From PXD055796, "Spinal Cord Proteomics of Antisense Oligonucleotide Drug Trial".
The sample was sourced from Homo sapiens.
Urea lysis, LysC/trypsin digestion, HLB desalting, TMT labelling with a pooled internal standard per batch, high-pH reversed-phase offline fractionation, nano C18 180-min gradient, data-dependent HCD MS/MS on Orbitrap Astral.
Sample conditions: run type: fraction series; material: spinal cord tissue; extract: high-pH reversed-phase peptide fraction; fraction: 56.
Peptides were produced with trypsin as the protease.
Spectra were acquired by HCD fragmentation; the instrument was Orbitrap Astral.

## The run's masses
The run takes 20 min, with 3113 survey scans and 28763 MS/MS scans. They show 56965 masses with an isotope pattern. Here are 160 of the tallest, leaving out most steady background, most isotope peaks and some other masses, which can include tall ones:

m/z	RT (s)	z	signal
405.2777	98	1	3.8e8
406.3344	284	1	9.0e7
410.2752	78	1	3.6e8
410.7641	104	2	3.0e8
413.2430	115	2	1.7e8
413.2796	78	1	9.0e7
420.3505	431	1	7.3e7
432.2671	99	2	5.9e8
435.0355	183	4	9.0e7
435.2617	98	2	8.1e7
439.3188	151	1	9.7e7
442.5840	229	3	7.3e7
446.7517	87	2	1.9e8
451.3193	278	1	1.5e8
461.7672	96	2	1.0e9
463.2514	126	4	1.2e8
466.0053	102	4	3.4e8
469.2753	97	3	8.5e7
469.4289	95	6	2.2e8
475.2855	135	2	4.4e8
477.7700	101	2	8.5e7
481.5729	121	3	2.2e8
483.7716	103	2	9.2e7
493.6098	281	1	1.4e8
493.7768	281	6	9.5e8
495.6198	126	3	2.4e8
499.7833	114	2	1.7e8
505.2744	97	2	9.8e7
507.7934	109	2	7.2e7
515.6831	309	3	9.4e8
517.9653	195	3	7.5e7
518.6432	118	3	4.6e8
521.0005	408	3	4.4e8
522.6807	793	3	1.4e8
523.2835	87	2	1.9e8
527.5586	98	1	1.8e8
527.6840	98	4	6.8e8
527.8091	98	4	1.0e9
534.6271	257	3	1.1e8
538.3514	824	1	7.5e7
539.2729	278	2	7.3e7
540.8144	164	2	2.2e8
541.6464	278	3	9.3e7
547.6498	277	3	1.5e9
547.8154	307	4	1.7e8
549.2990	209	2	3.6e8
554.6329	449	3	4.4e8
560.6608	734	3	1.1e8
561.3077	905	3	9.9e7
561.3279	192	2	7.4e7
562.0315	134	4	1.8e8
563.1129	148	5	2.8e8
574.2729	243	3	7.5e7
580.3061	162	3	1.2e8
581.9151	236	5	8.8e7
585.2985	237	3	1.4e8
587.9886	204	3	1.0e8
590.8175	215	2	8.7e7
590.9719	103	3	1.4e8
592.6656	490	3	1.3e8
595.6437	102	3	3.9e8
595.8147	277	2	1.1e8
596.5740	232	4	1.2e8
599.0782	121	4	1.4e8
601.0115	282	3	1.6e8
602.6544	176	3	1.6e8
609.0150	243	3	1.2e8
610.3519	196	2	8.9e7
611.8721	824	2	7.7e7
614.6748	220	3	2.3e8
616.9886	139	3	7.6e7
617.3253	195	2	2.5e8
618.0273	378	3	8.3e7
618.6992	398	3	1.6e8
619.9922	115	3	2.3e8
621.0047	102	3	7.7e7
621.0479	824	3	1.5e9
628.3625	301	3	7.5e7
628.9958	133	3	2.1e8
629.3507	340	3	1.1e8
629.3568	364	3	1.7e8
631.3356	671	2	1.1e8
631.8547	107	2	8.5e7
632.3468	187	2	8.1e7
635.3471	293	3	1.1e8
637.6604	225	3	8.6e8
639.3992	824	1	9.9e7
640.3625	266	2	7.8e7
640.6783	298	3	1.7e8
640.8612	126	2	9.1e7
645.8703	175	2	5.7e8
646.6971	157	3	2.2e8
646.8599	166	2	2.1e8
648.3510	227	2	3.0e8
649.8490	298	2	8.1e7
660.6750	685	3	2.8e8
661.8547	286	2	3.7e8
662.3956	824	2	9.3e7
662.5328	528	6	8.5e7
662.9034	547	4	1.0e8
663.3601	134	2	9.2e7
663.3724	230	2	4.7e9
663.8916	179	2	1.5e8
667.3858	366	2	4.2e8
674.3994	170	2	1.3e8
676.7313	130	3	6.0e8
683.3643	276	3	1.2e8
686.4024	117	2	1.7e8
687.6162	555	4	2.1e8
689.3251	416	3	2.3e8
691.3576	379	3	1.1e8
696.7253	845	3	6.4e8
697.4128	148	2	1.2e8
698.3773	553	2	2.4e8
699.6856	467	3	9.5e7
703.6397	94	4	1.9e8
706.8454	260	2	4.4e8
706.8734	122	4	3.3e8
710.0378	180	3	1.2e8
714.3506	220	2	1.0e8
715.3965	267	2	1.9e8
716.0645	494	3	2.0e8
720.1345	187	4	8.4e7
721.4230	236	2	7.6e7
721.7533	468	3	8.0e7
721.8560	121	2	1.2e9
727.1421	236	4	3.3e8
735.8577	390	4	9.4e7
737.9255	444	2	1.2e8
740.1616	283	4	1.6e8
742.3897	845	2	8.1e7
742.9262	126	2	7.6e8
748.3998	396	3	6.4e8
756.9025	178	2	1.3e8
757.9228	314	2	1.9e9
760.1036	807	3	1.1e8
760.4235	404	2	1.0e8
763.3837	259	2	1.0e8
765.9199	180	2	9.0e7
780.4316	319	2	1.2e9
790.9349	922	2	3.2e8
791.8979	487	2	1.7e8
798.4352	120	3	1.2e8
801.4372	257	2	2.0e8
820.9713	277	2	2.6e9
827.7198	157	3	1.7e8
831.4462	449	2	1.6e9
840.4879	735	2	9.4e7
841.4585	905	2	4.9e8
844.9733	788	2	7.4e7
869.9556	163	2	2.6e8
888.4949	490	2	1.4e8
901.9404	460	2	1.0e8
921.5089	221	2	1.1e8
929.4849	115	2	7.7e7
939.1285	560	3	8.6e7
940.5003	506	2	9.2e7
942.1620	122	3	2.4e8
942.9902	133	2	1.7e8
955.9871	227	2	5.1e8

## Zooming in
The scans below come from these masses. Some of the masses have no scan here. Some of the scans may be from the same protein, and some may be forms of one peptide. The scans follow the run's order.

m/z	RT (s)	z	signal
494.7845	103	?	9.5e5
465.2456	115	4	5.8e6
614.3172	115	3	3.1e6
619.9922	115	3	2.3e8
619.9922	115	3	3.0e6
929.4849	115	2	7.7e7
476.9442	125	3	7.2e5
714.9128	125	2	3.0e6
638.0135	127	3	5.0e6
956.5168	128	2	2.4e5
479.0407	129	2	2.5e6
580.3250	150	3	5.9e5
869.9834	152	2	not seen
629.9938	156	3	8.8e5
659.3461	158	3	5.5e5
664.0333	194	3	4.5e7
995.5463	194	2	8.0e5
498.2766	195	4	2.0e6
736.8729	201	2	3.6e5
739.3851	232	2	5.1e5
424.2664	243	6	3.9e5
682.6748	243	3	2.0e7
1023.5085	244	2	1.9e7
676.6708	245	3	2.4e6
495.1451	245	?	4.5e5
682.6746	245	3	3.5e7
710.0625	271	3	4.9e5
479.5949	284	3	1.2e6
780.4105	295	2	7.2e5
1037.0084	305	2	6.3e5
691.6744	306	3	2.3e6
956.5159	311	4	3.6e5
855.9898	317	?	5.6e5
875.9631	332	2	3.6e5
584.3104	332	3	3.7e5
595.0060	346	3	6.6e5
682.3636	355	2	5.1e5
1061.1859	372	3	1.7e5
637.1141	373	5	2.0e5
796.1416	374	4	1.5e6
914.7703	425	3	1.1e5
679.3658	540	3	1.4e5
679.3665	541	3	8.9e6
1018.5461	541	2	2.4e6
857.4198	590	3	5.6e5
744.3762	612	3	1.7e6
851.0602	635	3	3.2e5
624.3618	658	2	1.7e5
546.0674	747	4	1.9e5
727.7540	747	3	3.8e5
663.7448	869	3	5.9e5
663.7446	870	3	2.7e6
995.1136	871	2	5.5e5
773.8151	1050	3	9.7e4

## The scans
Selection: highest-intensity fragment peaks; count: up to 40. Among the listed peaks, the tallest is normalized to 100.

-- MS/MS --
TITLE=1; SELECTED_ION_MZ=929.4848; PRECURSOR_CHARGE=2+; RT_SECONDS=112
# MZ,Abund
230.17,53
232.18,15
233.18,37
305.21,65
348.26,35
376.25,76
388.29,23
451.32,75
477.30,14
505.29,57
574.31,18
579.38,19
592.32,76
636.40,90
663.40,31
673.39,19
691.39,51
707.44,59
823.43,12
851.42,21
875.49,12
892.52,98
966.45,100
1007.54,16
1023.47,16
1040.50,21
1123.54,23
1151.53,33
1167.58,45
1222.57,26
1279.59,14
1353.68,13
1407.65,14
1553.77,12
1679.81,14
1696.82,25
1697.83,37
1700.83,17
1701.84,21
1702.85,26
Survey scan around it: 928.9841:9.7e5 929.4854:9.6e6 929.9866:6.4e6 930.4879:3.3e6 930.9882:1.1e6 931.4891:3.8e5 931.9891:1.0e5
Best candidate: [TMTpro]-AESVC[Carbamidomethyl]DGQAGQK[TMTpro]
Assignment confidence: near certain
Not ruled out: none
Identified fragments: 966.45: b6, 892.52: y6, 636.40: y3, 592.32: b3, 376.25: b1, 451.32: y1, 305.21: whole tag, 707.44: y4, 505.29: b2, 691.39: b4, 1167.58: y8, 348.26: a1, 1151.53: b8, 663.40: a4, 1222.57: b9, 1123.54: a8, 851.42: b5, 673.39: b4-H2O, 579.38: y2, 574.31: b3-H2O, 1007.54: y7, 1023.47: b7, 1279.59: b10, 477.30: a2, 1407.65: b11, 1353.68: y10, 823.43: a5, 875.49: y6-NH3

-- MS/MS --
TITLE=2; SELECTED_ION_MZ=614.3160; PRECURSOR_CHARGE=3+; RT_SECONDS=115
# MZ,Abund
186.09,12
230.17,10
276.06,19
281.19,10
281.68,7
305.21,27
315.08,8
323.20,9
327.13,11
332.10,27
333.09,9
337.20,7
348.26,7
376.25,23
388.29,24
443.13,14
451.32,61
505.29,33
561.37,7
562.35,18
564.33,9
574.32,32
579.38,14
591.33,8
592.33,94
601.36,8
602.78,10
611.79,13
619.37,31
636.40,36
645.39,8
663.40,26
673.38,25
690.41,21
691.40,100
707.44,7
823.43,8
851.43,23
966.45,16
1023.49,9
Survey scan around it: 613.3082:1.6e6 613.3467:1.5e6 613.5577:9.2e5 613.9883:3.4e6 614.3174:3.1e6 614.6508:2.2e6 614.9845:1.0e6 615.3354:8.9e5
Best candidate: unidentified

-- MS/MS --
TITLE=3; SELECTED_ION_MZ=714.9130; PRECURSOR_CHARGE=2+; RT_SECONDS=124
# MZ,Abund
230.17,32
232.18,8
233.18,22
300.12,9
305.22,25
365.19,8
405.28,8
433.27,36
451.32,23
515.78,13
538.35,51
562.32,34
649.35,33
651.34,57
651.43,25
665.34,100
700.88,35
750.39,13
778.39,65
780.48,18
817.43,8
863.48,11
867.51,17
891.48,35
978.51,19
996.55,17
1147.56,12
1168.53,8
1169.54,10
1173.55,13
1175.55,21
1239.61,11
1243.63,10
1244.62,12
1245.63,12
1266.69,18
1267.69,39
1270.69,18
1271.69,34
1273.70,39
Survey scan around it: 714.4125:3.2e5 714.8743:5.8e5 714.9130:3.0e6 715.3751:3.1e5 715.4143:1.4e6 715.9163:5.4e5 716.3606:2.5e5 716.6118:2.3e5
Best candidate: [TMTpro]-QESEISK[TMTpro]
Assignment confidence: near certain
Not ruled out: none
Identified fragments: 778.39: b4, 538.35: y2, 433.27: b1, 891.48: b5, 562.32: b2, 649.35: b3, 651.43: y3, 305.22: whole tag, 451.32: y1, 978.51: b6, 780.48: y4, 996.55: y6, 867.51: y5, 750.39: a4, 863.48: a5, 405.28: a1

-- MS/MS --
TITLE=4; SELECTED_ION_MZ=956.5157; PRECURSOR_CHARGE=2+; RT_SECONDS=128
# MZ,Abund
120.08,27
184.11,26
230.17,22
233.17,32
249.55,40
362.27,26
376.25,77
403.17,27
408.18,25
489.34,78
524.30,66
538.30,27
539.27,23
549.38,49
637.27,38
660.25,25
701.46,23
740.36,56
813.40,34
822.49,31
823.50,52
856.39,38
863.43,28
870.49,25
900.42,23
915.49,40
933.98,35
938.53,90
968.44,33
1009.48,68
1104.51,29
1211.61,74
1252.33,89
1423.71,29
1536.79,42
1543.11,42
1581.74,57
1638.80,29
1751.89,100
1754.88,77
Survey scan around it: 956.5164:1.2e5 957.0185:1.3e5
Best candidate: [TMTpro]-ALPDSGEDRDTK[TMTpro]
Assignment confidence: very likely
Not ruled out: none
Identified fragments: 938.53: y5, 489.34: b2, 376.25: b1, 1211.61: y8, 823.50: y4, 1536.79: y11, 1423.71: y10

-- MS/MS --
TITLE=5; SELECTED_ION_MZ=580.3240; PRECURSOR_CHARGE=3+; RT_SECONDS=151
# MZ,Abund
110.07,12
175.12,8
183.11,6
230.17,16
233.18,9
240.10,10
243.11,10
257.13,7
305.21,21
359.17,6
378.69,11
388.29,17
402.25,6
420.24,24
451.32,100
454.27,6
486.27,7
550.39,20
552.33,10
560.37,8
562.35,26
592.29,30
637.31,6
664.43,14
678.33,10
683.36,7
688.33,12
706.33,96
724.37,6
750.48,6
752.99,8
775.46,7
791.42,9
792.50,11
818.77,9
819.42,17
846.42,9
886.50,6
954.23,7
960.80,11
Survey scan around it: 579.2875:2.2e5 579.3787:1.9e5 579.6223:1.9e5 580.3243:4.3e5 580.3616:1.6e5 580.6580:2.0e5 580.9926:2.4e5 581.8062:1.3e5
Best candidate: [TMTpro]-N[Deamidated]GDNIQQNVK[TMTpro]
Assignment confidence: near certain
Not ruled out: none
Identified fragments: 451.32: y1, 706.33: b4, 592.29: b3, 420.24: b1, 305.21: whole tag, 550.39: y2, 819.42: b5, 664.43: y3, 688.33: b4-H2O, 243.11: QN internal, 678.33: a4, 791.42: a5, 257.13: QQ internal, 775.46: y4-NH3

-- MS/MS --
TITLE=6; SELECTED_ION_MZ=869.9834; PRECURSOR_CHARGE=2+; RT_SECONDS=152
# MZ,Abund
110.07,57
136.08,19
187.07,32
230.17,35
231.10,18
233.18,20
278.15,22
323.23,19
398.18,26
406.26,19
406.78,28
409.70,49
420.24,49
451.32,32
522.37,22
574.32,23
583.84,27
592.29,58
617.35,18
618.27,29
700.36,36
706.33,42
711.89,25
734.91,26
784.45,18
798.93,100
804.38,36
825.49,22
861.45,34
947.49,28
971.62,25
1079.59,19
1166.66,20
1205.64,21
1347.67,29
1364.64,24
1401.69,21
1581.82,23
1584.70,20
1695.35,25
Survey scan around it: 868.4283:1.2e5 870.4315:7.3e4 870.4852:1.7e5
Same neutral mass as scan 5, at another charge and at about the same time. Shared peaks include that scan's b1, b3, b4 and y1.
Best candidate: [TMTpro]-N[Deamidated]GDNIQQNVK[TMTpro]
Assignment confidence: near certain
Not ruled out: none
Identified fragments: 592.29: b3, 420.24: b1, 706.33: b4, 451.32: y1, 947.49: b6

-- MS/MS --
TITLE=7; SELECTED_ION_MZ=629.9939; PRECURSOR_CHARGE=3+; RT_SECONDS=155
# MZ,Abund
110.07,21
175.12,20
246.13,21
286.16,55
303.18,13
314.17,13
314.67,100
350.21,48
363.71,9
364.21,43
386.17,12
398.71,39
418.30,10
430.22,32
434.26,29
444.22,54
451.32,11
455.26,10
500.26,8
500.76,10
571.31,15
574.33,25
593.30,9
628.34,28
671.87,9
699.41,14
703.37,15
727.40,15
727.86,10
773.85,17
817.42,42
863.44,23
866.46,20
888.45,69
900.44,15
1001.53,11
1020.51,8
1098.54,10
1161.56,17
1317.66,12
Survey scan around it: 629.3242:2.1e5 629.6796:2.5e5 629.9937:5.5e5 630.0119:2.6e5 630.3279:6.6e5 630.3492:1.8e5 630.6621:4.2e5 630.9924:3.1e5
Best candidate: [TMTpro]-EHGVC[Carbamidomethyl]IANEAINTR
Assignment confidence: near certain
Not ruled out: none
Identified fragments: 314.67: b3²⁺, 888.45: y8, 286.16: b2²⁺, 444.22: b5²⁺, 364.21: b4²⁺, 817.42: y7, 434.26: b1, 628.34: b3, 574.33: y5, 110.07: Imm-H, 175.12: y1, 1161.56: y10, 727.40: b4, 571.31: b2, 703.37: y6, 699.41: a4, 314.17: EAI internal, 1317.66: y12, 386.17: ANEA internal, 1001.53: y9, 727.86: y13²⁺, 500.76: b6²⁺, 593.30: b8²⁺

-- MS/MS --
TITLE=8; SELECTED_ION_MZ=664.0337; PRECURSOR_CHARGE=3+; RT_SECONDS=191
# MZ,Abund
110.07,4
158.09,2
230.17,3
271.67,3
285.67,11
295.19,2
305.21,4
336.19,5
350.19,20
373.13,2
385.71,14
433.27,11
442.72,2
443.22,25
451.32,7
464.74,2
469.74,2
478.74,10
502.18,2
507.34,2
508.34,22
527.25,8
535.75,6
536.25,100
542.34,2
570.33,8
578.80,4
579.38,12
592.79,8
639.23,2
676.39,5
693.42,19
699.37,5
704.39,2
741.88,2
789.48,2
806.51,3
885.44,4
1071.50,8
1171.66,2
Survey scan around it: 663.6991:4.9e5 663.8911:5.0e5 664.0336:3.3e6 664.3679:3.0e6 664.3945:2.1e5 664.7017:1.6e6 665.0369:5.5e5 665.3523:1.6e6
Best candidate: [TMTpro]-QHEADADLINAGK[TMTpro]
Assignment confidence: near certain
Not ruled out: none
Identified fragments: 536.25: b7²⁺, 443.22: b5²⁺, 508.34: y2, 350.19: b3²⁺, 693.42: y4, 385.71: b4²⁺, 579.38: y3, 433.27: b1, 285.67: b2²⁺, 478.74: b6²⁺, 527.25: b7-H2O²⁺, 592.79: b8²⁺, 1071.50: b7, 570.33: b2, 451.32: y1, 676.39: y4-NH3, 699.37: b3, 110.07: Imm-H, 305.21: whole tag, 885.44: b5, 806.51: y5, 789.48: y5-NH3, 542.34: a2, 373.13: ADAD internal, 469.74: b6-H2O²⁺, 741.88: b11²⁺

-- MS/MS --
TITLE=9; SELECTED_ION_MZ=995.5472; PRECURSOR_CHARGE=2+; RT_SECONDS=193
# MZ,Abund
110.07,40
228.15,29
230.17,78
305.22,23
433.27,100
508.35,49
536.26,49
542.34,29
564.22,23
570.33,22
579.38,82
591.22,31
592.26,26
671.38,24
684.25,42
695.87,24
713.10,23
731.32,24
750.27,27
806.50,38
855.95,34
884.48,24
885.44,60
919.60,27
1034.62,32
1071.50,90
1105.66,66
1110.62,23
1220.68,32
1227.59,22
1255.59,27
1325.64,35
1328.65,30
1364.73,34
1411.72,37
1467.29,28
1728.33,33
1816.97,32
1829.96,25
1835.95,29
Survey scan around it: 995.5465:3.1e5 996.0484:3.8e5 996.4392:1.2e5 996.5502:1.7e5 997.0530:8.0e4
The same neutral mass as scan 8, in a different charge state and at about the same time. The peaks in common include scan 8's b1, b2, b5, b7, b7²⁺, y2, y3 and y5.
Best candidate: [TMTpro]-QHEADADLINAGK[TMTpro]
Assignment confidence: near certain
Not ruled out: none
Identified fragments: 433.27: b1, 1071.50: b7, 579.38: y3, 1105.66: y8, 885.44: b5, 508.35: y2, 536.26: b7²⁺, 110.07: Imm-H, 806.50: y5, 1411.72: b10, 1034.62: y7, 1220.68: y9, 542.34: a2, 919.60: y6, 671.38: a3, 305.22: whole tag, 570.33: b2

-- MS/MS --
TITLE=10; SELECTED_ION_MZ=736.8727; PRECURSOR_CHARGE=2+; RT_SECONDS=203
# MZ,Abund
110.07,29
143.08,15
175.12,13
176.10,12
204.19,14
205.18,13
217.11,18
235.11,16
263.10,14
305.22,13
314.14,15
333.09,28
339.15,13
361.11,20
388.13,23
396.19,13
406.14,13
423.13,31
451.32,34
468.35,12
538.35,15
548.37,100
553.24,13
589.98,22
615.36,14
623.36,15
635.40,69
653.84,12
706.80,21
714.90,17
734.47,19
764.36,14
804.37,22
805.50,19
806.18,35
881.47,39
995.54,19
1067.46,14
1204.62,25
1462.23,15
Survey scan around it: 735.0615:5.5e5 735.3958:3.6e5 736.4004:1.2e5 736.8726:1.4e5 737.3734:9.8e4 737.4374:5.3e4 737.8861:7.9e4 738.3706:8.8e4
Best candidate: STGC[Carbamidomethyl]DFAVSPK[TMTpro]
Assignment confidence: near certain
Not ruled out: none
Identified fragments: 548.37: y2, 635.40: y3, 451.32: y1, 423.13: C[Carbamidomethyl]DF internal, 333.09: GC[Carbamidomethyl]D internal, 388.13: b4-H2O, 734.47: y4, 805.50: y5, 406.14: b4

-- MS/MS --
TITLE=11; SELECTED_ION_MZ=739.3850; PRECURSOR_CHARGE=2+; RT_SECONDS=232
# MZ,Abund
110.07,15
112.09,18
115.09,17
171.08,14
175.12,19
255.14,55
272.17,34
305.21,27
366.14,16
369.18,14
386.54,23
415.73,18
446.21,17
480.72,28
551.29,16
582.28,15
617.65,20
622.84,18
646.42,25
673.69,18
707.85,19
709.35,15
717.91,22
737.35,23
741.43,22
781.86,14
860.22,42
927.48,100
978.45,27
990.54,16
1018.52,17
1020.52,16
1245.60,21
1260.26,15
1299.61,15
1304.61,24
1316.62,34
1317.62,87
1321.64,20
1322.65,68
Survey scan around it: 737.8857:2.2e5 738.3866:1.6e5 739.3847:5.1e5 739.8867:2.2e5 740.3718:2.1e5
Best candidate: [TMTpro]-MDGEATSPLPR
Assignment confidence: very likely
Not ruled out: none
Identified fragments: 927.48: y9, 255.14: y2-NH3, 272.17: y2, 978.45: b7-H2O, 305.21: whole tag, 737.35: b4, 741.43: y7, 175.12: y1, 112.09: Imm-R-NH3, 551.29: b2, 709.35: a4

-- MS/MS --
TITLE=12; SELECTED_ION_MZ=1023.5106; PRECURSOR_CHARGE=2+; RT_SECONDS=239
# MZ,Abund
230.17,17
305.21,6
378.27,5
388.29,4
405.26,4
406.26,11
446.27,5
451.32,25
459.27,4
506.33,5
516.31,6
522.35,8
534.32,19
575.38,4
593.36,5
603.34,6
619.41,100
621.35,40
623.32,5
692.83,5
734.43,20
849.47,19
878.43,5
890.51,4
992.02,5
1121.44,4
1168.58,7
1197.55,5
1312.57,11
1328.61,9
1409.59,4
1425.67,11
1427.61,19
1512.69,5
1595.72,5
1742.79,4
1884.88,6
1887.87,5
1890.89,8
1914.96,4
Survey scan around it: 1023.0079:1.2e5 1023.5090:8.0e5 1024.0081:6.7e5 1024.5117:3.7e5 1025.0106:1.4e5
Best candidate: [TMTpro]-TQSPC[Carbamidomethyl]FGDDDPAK[TMTpro]
Assignment confidence: near certain
Not ruled out: none
Identified fragments: 619.41: y3, 621.35: b3, 451.32: y1, 734.43: y4, 1427.61: b10, 534.32: b2, 849.47: y5, 1312.57: b9, 406.26: b1, 1425.67: y10, 1328.61: y9, 522.35: y2, 1168.58: y8, 603.34: b3-H2O, 305.21: whole tag, 516.31: b2-H2O, 593.36: a3, 878.43: b5, 506.33: a2, 1197.55: b8, 1512.69: y11, 378.27: a1, 1595.72: b12, 1409.59: b10-H2O

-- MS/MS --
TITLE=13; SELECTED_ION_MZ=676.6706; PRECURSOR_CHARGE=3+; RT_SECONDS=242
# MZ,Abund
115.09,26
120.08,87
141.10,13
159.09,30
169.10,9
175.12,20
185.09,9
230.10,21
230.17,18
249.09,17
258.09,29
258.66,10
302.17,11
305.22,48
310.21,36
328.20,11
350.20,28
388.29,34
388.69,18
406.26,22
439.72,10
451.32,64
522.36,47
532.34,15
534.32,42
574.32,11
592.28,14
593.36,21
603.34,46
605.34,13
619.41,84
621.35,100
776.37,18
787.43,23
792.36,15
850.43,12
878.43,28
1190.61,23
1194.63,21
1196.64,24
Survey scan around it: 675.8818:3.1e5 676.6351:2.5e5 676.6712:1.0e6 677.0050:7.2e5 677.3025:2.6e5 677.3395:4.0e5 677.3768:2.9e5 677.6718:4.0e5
Best candidate: [TMTpro]-TQSPC[Carbamidomethyl]FGD[Dehydrated]DDPAK[TMTpro]
Assignment confidence: long shot
Not ruled out: [TMTpro]-TQSPC[Carbamidomethyl]FGDD[Dehydrated]DPAK[TMTpro] (long shot); [TMTpro]-TQSPC[Carbamidomethyl]FGDDD[Dehydrated]PAK[TMTpro] (long shot)
The doubt is over which residue is modified.
Identified fragments, assuming the first: 621.35: b3, 120.08: Imm-F, 619.41: y3, 451.32: y1, 305.22: whole tag, 522.36: y2, 603.34: b3-H2O, 534.32: b2, 310.21: y3²⁺, 258.09: PC[Carbamidomethyl] internal, 878.43: b5, 406.26: b1, 230.10: PC[Carbamidomethyl]-CO internal, 593.36: a3, 141.10: PA-CO internal, 850.43: a5, 185.09: SP internal, 169.10: PA internal

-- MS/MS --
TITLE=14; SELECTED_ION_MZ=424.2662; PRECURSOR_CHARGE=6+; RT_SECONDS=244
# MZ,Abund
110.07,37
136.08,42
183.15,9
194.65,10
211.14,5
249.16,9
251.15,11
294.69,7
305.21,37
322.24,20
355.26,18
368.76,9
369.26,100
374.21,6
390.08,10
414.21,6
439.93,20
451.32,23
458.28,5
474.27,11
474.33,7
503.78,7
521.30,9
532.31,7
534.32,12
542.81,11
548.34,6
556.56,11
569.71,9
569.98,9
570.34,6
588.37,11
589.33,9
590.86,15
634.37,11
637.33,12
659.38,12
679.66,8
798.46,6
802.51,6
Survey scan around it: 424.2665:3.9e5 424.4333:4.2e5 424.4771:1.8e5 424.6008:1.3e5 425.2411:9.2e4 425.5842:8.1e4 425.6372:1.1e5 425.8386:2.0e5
Best candidate: [TMTpro]-K[TMTpro]PLYLHLHQTLHK[TMTpro]
Assignment confidence: near certain
Not ruled out: none
Identified fragments: 369.26: b1²⁺, 136.08: Imm-Y, 110.07: Imm-H, 305.21: whole tag, 451.32: y1, 439.93: y8³⁺, 590.86: y7²⁺, 659.38: y8²⁺, 534.32: y6²⁺, 251.15: LH internal, 588.37: y2, 294.69: y2²⁺, 474.33: b3²⁺, 414.21: YLH internal, 374.21: PLY internal, 802.51: y4, 211.14: PL internal

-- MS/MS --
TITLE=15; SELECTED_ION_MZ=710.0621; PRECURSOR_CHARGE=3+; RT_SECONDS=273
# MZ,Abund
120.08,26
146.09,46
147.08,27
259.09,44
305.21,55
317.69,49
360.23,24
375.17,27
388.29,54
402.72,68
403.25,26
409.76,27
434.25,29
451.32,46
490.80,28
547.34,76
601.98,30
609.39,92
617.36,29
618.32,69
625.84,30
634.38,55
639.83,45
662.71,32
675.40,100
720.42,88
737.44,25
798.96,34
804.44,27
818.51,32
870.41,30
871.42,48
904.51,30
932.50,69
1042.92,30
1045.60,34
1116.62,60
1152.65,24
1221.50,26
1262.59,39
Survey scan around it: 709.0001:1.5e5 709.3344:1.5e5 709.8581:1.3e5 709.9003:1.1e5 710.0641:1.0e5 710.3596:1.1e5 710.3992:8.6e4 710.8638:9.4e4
Best candidate: not identified

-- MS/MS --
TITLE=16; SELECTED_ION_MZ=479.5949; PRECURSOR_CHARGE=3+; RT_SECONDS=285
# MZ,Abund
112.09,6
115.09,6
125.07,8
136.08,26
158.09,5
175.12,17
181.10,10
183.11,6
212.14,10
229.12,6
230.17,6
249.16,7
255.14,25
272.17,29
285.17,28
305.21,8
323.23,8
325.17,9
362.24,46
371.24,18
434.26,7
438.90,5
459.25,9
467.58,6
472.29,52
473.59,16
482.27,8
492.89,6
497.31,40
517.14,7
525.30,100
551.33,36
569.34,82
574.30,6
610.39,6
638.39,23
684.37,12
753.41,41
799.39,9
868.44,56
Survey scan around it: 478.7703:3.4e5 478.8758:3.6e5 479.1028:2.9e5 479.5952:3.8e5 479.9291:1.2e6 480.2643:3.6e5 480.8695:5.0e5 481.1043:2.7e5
Best candidate: [TMTpro]-GYLDDPTVPR
Assignment confidence: near certain
Not ruled out: none
Identified fragments: 525.30: b2, 569.34: y5, 868.44: b5, 472.29: y4, 362.24: b1, 753.41: b4, 497.31: a2, 551.33: y5-H2O, 272.17: y2, 285.17: y5²⁺, 136.08: Imm-Y, 255.14: y2-NH3, 638.39: b3, 371.24: y3, 175.12: y1, 473.59: parent-H2O³⁺, 684.37: y6, 799.39: y7, 305.21: whole tag, 229.12: LD internal, 112.09: Imm-R-NH3, 610.39: a3, 158.09: y1-NH3

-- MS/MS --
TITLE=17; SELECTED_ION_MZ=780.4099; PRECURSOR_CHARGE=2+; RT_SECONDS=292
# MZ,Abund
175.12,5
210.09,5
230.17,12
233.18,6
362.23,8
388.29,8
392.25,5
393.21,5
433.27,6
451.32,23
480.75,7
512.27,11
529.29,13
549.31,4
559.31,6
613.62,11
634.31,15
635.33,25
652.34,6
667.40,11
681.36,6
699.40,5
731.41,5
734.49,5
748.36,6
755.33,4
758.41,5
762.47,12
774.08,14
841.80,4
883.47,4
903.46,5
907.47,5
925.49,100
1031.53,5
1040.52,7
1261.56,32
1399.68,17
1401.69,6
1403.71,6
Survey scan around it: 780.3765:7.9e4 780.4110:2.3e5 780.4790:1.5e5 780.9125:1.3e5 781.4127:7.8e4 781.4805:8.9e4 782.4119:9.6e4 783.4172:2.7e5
Best candidate: [TMTpro]-GASDPEVAPWAR
Assignment confidence: near certain
Not ruled out: none
Identified fragments: 925.49: y8, 635.33: b4, 529.29: y4, 512.27: y4-NH3, 362.23: b1, 1040.52: y9, 433.27: b2, 699.40: y6, 175.12: y1, 907.47: y8-H2O, 1031.53: b8

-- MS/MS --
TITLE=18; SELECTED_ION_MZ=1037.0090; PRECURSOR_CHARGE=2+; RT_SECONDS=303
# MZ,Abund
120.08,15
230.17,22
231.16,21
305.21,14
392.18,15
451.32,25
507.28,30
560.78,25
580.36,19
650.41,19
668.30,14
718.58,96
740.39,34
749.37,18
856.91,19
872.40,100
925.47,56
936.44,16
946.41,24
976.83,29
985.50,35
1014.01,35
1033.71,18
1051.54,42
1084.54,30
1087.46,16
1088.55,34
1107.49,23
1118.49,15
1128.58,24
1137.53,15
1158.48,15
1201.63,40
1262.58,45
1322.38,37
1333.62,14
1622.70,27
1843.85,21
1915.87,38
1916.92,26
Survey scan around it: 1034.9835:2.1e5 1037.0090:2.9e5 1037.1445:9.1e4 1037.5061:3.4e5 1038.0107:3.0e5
Best candidate: [TMTpro]-SDSYDIYNAC[Carbamidomethyl]EK[TMTpro]
Assignment confidence: near certain
Not ruled out: none
Identified fragments: 872.40: b5, 925.47: y5, 1262.58: b8, 1201.63: y7, 985.50: b6, 1088.55: y6, 740.39: y3, 507.28: b2, 1622.70: b11, 451.32: y1, 580.36: y2, 392.18: YDI internal, 1333.62: b9

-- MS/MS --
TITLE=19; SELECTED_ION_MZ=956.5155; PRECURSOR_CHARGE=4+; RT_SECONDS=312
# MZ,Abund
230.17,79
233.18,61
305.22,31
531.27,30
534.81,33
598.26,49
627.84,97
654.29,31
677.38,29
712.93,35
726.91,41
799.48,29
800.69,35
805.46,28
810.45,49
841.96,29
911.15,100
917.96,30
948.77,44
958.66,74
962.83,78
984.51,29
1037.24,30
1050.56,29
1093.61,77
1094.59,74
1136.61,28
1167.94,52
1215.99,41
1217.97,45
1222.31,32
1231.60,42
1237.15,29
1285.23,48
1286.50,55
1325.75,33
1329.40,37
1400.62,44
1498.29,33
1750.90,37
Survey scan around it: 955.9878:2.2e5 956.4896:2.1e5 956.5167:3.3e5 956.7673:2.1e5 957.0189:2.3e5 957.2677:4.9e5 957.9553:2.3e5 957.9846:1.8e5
Best candidate: [TMTpro]-SK[TMTpro]EDGEVVQEEEVC[Carbamidomethyl]AK[TMTpro]PSVTEEK[TMTpro]
Assignment confidence: very likely
Not ruled out: none
Identified fragments: 627.84: b6²⁺, 1093.61: y7, 810.45: y4, 726.91: b8²⁺, 534.81: b4²⁺, 1498.29: b19-H2O²⁺, 984.51: b12²⁺, 677.38: b7²⁺

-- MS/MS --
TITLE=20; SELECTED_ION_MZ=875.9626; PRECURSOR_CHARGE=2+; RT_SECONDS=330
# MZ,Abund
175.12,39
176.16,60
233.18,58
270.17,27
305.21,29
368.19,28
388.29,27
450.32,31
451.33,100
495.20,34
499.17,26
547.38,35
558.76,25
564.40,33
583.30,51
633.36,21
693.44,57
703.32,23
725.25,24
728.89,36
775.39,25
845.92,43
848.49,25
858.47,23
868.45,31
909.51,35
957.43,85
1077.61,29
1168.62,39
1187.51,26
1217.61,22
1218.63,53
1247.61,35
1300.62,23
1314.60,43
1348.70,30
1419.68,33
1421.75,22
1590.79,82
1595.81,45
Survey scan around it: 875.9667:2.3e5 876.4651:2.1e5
Best candidate: [TMTpro]-YDC[Carbamidomethyl]VDTEIK[TMTpro]
Assignment confidence: near certain
Not ruled out: none
Identified fragments: 957.43: b5, 693.44: y3, 583.30: b2, 1168.62: y7, 909.51: y5, 547.38: y2-NH3, 564.40: y2, 305.21: whole tag, 1187.51: b7, 1300.62: b8

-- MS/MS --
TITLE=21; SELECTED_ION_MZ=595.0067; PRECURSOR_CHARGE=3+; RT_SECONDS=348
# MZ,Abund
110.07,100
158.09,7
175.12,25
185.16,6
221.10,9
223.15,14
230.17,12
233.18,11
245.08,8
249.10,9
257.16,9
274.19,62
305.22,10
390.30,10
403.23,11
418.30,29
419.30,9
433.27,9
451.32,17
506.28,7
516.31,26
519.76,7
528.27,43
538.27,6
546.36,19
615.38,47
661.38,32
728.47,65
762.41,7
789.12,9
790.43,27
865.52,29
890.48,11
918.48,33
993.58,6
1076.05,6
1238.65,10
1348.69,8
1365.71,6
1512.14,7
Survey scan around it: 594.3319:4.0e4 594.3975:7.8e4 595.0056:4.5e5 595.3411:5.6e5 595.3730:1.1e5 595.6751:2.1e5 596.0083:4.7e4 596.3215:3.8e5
Best candidate: [TMTpro]-IQDEQHLVIEVR
Assignment confidence: near certain
Not ruled out: none
Identified fragments: 110.07: Imm-H, 728.47: y6, 274.19: y2, 615.38: y5, 528.27: b6²⁺, 918.48: b5, 661.38: b3, 865.52: y7, 418.30: b1, 790.43: b4, 516.31: y4, 175.12: y1, 546.36: b2, 403.23: y3, 390.30: a1, 257.16: y2-NH3, 433.27: y7²⁺, 1348.69: y11-NH3, 245.08: DE internal, 519.76: b6-NH3²⁺, 158.09: y1-NH3, 993.58: y8, 1365.71: y11

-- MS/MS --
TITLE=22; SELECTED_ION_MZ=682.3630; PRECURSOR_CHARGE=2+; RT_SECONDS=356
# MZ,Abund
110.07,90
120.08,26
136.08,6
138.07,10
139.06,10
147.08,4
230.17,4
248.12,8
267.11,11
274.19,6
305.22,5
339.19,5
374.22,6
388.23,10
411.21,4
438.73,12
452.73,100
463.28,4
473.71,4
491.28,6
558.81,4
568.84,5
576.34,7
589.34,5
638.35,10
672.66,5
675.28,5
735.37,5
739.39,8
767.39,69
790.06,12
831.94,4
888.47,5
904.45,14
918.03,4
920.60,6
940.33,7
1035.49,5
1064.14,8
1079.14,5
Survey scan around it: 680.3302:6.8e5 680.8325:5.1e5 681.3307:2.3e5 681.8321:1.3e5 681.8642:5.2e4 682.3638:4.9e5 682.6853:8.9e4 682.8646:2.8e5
Best candidate: [TMTpro]-DAFEHIVTQ
Assignment confidence: near certain
Not ruled out: none
Identified fragments: 452.73: b5²⁺, 110.07: Imm-H, 767.39: b4, 120.08: Imm-F, 904.45: b5, 267.11: EH internal, 638.35: b3, 739.39: a4, 248.12: y2, 491.28: b2, 463.28: a2, 147.08: y1

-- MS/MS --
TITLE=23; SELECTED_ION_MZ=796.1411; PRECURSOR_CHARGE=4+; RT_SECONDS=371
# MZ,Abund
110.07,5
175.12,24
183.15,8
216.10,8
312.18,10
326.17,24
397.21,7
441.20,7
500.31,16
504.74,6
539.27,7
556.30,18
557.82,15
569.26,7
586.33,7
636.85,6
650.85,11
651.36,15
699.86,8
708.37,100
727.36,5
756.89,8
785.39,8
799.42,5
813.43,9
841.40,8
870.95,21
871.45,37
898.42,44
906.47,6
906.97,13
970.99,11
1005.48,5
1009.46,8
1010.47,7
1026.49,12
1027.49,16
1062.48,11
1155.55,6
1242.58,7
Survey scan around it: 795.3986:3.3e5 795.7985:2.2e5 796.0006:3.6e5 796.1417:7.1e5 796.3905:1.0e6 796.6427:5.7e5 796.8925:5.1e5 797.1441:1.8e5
Best candidate: [TMTpro]-K[TMTpro]FDDGEDPLDAESQQGGGGNPFHR
Assignment confidence: near certain
Not ruled out: none
Identified fragments: 708.37: b7²⁺, 898.42: y9, 871.45: b10²⁺ 13C, 326.17: DPL internal, 175.12: y1, 870.95: b10²⁺, 556.30: y4, 500.31: b3²⁺, 557.82: b4²⁺, 651.36: b6²⁺ 13C, 906.97: b11²⁺ 13C, 1026.49: y10, 970.99: b12²⁺, 650.85: b6²⁺, 312.18: y2, 813.43: b9²⁺, 1009.46: y10-NH3, 216.10: SQ internal, 841.40: y8, 756.89: b8²⁺, 441.20: DPLD internal, 539.27: y4-NH3, 397.21: PLDA internal, 569.26: y11-NH3²⁺, 586.33: b5²⁺, 906.47: b11²⁺, 727.36: y6, 110.07: Imm-H

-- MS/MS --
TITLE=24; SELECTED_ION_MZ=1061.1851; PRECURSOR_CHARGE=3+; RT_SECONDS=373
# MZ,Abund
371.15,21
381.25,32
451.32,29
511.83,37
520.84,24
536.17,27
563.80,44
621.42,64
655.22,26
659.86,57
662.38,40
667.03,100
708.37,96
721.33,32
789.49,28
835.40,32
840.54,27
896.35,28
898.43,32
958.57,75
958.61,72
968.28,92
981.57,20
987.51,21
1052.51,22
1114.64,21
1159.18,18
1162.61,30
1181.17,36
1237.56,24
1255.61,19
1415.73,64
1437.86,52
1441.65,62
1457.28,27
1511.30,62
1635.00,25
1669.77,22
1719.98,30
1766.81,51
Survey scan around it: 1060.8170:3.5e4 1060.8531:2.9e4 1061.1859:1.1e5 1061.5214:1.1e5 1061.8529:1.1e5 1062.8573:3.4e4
Best candidate: [TMTpro]-K[TMTpro]FDDGEDPLDAESQQGGGGNPFHR
Assignment confidence: toss-up
Not ruled out: none
Identified fragments: 708.37: b7²⁺, 1415.73: b7, 1441.65: y14, 1766.81: y17, 835.40: y16²⁺, 721.33: y14²⁺, 898.43: y9, 1669.77: y16, 1114.64: b4

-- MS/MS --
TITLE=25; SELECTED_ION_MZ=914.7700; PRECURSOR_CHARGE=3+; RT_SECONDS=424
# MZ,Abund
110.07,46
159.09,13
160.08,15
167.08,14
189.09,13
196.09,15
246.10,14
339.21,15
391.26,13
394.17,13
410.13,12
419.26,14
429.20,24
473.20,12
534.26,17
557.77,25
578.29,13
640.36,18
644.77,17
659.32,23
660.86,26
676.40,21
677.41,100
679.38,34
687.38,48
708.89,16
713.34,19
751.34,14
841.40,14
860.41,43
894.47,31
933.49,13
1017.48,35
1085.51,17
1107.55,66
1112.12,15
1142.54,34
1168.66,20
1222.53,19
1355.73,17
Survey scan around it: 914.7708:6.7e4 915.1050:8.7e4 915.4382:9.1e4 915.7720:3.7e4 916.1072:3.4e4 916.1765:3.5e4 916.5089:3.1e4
Best candidate: [TMTpro]-NPDNDPQGPWC[Carbamidomethyl]YTTDPEK[TMTpro]
Assignment confidence: very likely
Not ruled out: none
Identified fragments: 677.41: y3, 860.41: b5, 1142.54: b8, 659.32: y8²⁺, 1085.51: b7, 339.21: y3²⁺, 419.26: b1, 391.26: a1, 159.09: Imm-W

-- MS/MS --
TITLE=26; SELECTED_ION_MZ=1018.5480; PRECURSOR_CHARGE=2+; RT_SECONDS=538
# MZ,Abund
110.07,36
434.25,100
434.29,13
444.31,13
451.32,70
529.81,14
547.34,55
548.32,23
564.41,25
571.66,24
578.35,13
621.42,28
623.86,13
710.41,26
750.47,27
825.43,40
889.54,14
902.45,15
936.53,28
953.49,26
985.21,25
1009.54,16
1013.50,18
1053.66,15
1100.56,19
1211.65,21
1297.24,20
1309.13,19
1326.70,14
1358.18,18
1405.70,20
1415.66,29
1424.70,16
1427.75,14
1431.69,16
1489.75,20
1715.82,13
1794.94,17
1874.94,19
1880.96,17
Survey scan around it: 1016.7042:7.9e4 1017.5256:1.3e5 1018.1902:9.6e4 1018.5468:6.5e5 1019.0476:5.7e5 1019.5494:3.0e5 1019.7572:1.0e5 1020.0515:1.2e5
Best candidate: [TMTpro]-EIYDQFGEEGLK[TMTpro]
Assignment confidence: near certain
Not ruled out: none
Identified fragments: 434.25: b1, 451.32: y1, 547.34: b2, 825.43: b4, 1415.66: b9, 621.42: y3, 936.53: y6, 750.47: y4, 710.41: b3, 953.49: b5, 564.41: y2, 1211.65: y8, 1489.75: y10, 1100.56: b6, 1009.54: parent-H2O²⁺, 1326.70: y9, 434.29: y1-NH3

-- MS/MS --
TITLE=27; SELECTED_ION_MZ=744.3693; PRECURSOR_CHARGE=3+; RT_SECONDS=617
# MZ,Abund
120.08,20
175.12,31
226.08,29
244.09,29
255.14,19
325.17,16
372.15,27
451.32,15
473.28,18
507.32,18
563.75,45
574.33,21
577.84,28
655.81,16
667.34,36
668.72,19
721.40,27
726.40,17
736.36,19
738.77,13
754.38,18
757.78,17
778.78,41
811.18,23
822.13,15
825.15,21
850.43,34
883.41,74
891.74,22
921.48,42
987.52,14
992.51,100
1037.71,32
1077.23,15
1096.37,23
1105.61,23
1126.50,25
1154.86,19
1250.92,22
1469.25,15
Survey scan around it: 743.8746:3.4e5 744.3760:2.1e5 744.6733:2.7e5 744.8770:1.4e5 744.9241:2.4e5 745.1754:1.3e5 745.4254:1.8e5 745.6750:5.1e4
Best candidate: [TMTpro]-TTC[Carbamidomethyl]SENELAAEFTNAIR
Assignment confidence: near certain
Not ruled out: none
Identified fragments: 992.51: y9, 883.41: b5, 921.48: y8, 667.34: b3, 850.43: y7, 175.12: y1, 226.08: EN-H2O internal, 244.09: EN internal, 721.40: y6, 1126.50: b7, 1105.61: y10, 574.33: y5, 120.08: Imm-F, 736.36: b4-H2O, 473.28: y4, 507.32: b2, 754.38: b4

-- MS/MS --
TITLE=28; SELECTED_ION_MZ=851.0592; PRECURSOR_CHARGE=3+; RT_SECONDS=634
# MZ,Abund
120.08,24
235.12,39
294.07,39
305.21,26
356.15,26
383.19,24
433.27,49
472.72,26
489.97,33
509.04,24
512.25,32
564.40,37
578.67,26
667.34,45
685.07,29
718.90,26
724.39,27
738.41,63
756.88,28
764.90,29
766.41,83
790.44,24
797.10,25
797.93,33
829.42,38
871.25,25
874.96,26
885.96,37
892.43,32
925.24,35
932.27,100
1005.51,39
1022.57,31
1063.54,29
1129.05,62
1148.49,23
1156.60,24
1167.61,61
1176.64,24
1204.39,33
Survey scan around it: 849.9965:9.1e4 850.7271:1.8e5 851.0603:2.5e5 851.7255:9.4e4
Best candidate: [TMTpro]-QM[Oxidation]SVPGIFNPHEIPEEMC[Carbamidomethyl]D isolated at M+1
Assignment confidence: very likely
Not ruled out: none
Identified fragments: 766.41: b4, 738.41: a4, 1129.05: b17²⁺, 433.27: b1, 667.34: b3, 294.07: y2, 829.42: b12²⁺, 885.96: b13²⁺, 1063.54: b16²⁺, 764.90: b11²⁺, 356.15: PEE internal, 305.21: whole tag, 120.08: Imm-F

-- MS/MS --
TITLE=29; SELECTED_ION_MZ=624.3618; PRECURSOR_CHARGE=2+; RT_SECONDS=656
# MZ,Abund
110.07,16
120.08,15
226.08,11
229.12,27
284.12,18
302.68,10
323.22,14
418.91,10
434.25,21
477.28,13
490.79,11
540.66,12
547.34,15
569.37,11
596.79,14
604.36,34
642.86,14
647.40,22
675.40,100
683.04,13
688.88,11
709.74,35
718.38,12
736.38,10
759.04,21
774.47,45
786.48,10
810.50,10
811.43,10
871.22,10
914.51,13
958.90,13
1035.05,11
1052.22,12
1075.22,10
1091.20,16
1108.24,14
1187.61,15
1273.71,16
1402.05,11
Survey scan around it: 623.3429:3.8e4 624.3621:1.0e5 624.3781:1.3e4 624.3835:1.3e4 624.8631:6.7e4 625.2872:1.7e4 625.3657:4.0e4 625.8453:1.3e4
Best candidate: [TMTpro]-ELGAVIDQV
Assignment confidence: very likely
Not ruled out: none
Identified fragments: 675.40: b4, 774.47: b5, 604.36: b3, 229.12: y2-NH3, 647.40: a4, 434.25: b1, 547.34: b2

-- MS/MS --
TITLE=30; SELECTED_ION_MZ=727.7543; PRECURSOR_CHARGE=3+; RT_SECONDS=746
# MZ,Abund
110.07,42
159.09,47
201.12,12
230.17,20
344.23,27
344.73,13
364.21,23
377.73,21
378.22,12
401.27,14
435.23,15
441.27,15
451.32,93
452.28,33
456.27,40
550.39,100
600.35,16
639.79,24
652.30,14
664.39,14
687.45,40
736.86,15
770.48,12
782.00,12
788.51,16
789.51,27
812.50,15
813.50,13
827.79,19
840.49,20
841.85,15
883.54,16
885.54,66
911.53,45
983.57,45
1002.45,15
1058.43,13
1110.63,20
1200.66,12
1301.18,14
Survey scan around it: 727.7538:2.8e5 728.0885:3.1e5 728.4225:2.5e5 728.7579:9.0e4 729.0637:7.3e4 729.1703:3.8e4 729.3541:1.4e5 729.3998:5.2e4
Best candidate: [TMTpro]-FFQLAAQWPTHVK[TMTpro]
Assignment confidence: near certain
Not ruled out: none
Identified fragments: 550.39: y2, 451.32: y1, 885.54: y5, 159.09: Imm-W, 911.53: b5, 110.07: Imm-H, 687.45: y3, 452.28: b1, 344.23: y3²⁺, 1110.63: b7, 840.49: b4, 883.54: a5, 600.35: y7²⁺, 812.50: a4, 435.23: PTHV internal, 770.48: y4-H2O

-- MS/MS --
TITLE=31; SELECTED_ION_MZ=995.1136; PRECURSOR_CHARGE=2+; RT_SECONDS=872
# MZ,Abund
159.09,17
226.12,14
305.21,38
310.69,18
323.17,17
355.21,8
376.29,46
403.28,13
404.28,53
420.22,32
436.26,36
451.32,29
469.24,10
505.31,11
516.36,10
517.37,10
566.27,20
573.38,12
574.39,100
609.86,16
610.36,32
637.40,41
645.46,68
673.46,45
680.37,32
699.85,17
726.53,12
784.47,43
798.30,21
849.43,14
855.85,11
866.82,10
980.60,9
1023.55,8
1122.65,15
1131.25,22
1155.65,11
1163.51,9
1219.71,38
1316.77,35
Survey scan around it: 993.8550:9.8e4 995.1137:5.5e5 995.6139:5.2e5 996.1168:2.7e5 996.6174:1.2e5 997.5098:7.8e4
Best candidate: [TMTpro]-VLGVPPPQIFWK[TMTpro]
Assignment confidence: near certain
Not ruled out: none
Identified fragments: 574.39: b3, 645.46: a4, 404.28: b1, 376.29: a1, 673.46: b4, 784.47: y3, 637.40: y2, 1219.71: y7, 305.21: whole tag, 436.26: PPQI internal, 1316.77: y8, 610.36: y7²⁺, 680.37: PPPQIF internal, 420.22: PPPQ internal, 451.32: y1, 159.09: Imm-W, 1122.65: y6, 226.12: PQ internal, 517.37: b2

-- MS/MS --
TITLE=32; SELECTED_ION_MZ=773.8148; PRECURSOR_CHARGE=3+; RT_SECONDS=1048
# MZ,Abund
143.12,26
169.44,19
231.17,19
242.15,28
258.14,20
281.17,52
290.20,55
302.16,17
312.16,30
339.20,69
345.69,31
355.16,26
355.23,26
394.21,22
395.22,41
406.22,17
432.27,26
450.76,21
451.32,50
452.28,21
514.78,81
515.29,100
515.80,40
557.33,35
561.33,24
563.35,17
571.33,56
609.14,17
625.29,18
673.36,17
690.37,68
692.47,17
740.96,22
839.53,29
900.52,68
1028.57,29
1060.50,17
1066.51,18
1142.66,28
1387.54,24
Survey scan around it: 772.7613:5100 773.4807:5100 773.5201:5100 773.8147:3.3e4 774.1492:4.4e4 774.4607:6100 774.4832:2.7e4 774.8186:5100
Best candidate: [TMTpro]-QQEPIQILLIFLQK[TMTpro]
Assignment confidence: near certain
Not ruled out: none
Identified fragments: 339.20: PIQ internal, 900.52: b5, 690.37: b3, 290.20: y2²⁺, 451.32: y1, 1028.57: b6, 839.53: y4, 355.16: QEP internal, 355.23: IQI internal, 561.33: b2, 673.36: b3-NH3, 692.47: y3

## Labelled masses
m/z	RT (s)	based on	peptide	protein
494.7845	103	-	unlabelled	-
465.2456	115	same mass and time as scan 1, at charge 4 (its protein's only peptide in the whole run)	[TMTpro]-AESVC[Carbamidomethyl]DGQAGQK[TMTpro]	BCAS1 (rests on one peptide)
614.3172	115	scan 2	unlabelled	-
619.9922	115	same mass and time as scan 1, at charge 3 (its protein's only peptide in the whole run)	[TMTpro]-AESVC[Carbamidomethyl]DGQAGQK[TMTpro]	BCAS1 (rests on one peptide)
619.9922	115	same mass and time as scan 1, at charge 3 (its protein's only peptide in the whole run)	[TMTpro]-AESVC[Carbamidomethyl]DGQAGQK[TMTpro]	BCAS1 (rests on one peptide)
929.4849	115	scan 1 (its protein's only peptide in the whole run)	[TMTpro]-AESVC[Carbamidomethyl]DGQAGQK[TMTpro]	BCAS1 (rests on one peptide)
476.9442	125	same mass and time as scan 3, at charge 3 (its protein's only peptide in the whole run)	[TMTpro]-QESEISK[TMTpro]	NECAP1 (rests on one peptide)
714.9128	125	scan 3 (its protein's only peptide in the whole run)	[TMTpro]-QESEISK[TMTpro]	NECAP1 (rests on one peptide)
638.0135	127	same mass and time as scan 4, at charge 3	[TMTpro]-ALPDSGEDRDTK[TMTpro]	STRN
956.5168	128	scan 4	[TMTpro]-ALPDSGEDRDTK[TMTpro]	STRN
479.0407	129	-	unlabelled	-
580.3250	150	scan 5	[TMTpro]-N[Deamidated]GDNIQQNVK[TMTpro]	PDE8A
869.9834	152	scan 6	[TMTpro]-N[Deamidated]GDNIQQNVK[TMTpro]	PDE8A
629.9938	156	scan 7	[TMTpro]-EHGVC[Carbamidomethyl]IANEAINTR	SCRN1
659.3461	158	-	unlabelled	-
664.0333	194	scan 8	[TMTpro]-QHEADADLINAGK[TMTpro]	OXCT1
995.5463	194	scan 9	[TMTpro]-QHEADADLINAGK[TMTpro]	OXCT1
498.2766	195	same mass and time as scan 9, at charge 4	[TMTpro]-QHEADADLINAGK[TMTpro]	OXCT1
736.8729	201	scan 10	STGC[Carbamidomethyl]DFAVSPK[TMTpro]	OXCT1
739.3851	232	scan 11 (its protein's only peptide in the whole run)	[TMTpro]-MDGEATSPLPR	PHLDB1 (rests on one peptide)
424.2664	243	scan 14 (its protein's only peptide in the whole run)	[TMTpro]-K[TMTpro]PLYLHLHQTLHK[TMTpro]	AIDA (rests on one peptide)
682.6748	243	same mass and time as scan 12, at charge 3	[TMTpro]-TQSPC[Carbamidomethyl]FGDDDPAK[TMTpro]	SCRN1
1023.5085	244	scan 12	[TMTpro]-TQSPC[Carbamidomethyl]FGDDDPAK[TMTpro]	SCRN1
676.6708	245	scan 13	[TMTpro]-TQSPC[Carbamidomethyl]FGD[Dehydrated]DDPAK[TMTpro] (site uncertain)	SCRN1
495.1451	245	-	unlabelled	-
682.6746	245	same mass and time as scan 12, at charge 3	[TMTpro]-TQSPC[Carbamidomethyl]FGDDDPAK[TMTpro]	SCRN1
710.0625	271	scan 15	unlabelled	-
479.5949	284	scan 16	[TMTpro]-GYLDDPTVPR	G6PD
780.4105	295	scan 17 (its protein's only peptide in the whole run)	[TMTpro]-GASDPEVAPWAR	MTCH1 (rests on one peptide)
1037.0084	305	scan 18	[TMTpro]-SDSYDIYNAC[Carbamidomethyl]EK[TMTpro]	NAMPT
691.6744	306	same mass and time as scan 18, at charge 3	[TMTpro]-SDSYDIYNAC[Carbamidomethyl]EK[TMTpro]	NAMPT
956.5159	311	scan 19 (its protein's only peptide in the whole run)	[TMTpro]-SK[TMTpro]EDGEVVQEEEVC[Carbamidomethyl]AK[TMTpro]PSVTEEK[TMTpro]	AVEN (rests on one peptide)
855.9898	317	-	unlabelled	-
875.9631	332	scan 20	[TMTpro]-YDC[Carbamidomethyl]VDTEIK[TMTpro]	SCRN1
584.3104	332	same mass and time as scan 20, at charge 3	[TMTpro]-YDC[Carbamidomethyl]VDTEIK[TMTpro]	SCRN1
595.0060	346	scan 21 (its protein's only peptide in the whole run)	[TMTpro]-IQDEQHLVIEVR	USP32 (rests on one peptide)
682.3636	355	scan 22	[TMTpro]-DAFEHIVTQ	NAMPT
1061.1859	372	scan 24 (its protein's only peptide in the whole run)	[TMTpro]-K[TMTpro]FDDGEDPLDAESQQGGGGNPFHR (uncertain)	DNAJC3, if the peptide is right (rests on one peptide)
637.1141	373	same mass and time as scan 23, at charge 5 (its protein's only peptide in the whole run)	[TMTpro]-K[TMTpro]FDDGEDPLDAESQQGGGGNPFHR	DNAJC3 (rests on one peptide)
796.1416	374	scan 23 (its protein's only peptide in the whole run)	[TMTpro]-K[TMTpro]FDDGEDPLDAESQQGGGGNPFHR	DNAJC3 (rests on one peptide)
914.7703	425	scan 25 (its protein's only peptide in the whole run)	[TMTpro]-NPDNDPQGPWC[Carbamidomethyl]YTTDPEK[TMTpro]	PLG (rests on one peptide)
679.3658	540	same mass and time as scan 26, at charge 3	[TMTpro]-EIYDQFGEEGLK[TMTpro]	DNAJB4
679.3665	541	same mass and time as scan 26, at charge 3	[TMTpro]-EIYDQFGEEGLK[TMTpro]	DNAJB4
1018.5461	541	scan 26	[TMTpro]-EIYDQFGEEGLK[TMTpro]	DNAJB4
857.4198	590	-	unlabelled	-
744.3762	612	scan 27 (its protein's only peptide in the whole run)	[TMTpro]-TTC[Carbamidomethyl]SENELAAEFTNAIR	MCC (rests on one peptide)
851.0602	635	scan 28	[TMTpro]-QM[Oxidation]SVPGIFNPHEIPEEMC[Carbamidomethyl]D isolated at M+1	XPO1
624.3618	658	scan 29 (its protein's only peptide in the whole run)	[TMTpro]-ELGAVIDQV	ATL1 (rests on one peptide)
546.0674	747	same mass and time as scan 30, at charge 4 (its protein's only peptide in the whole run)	[TMTpro]-FFQLAAQWPTHVK[TMTpro]	PACS1 (rests on one peptide)
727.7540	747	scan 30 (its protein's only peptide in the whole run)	[TMTpro]-FFQLAAQWPTHVK[TMTpro]	PACS1 (rests on one peptide)
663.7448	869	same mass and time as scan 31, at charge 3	[TMTpro]-VLGVPPPQIFWK[TMTpro]	PALLD
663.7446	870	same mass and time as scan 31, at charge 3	[TMTpro]-VLGVPPPQIFWK[TMTpro]	PALLD
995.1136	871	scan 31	[TMTpro]-VLGVPPPQIFWK[TMTpro]	PALLD
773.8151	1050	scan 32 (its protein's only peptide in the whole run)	[TMTpro]-QQEPIQILLIFLQK[TMTpro]	SCYL2 (rests on one peptide)

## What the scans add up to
- Scans 7, 12, 13 and 20: 3 peptides of Secernin-1 (SCRN1, Q12765). These scans cover residues 85-98, 320-332 and 403-411 of its 414 residues.
- Scans 8, 9 and 10: 2 peptides of Succinyl-CoA:3-ketoacid coenzyme A transferase 1, mitochondrial (OXCT1, P55809). These scans cover residues 356-368 and 501-511 of its 520 residues.
- Scans 18 and 22: 2 peptides of Nicotinamide phosphoribosyltransferase (NAMPT, P43490). These scans cover residues 260-268 and 278-289 of its 491 residues.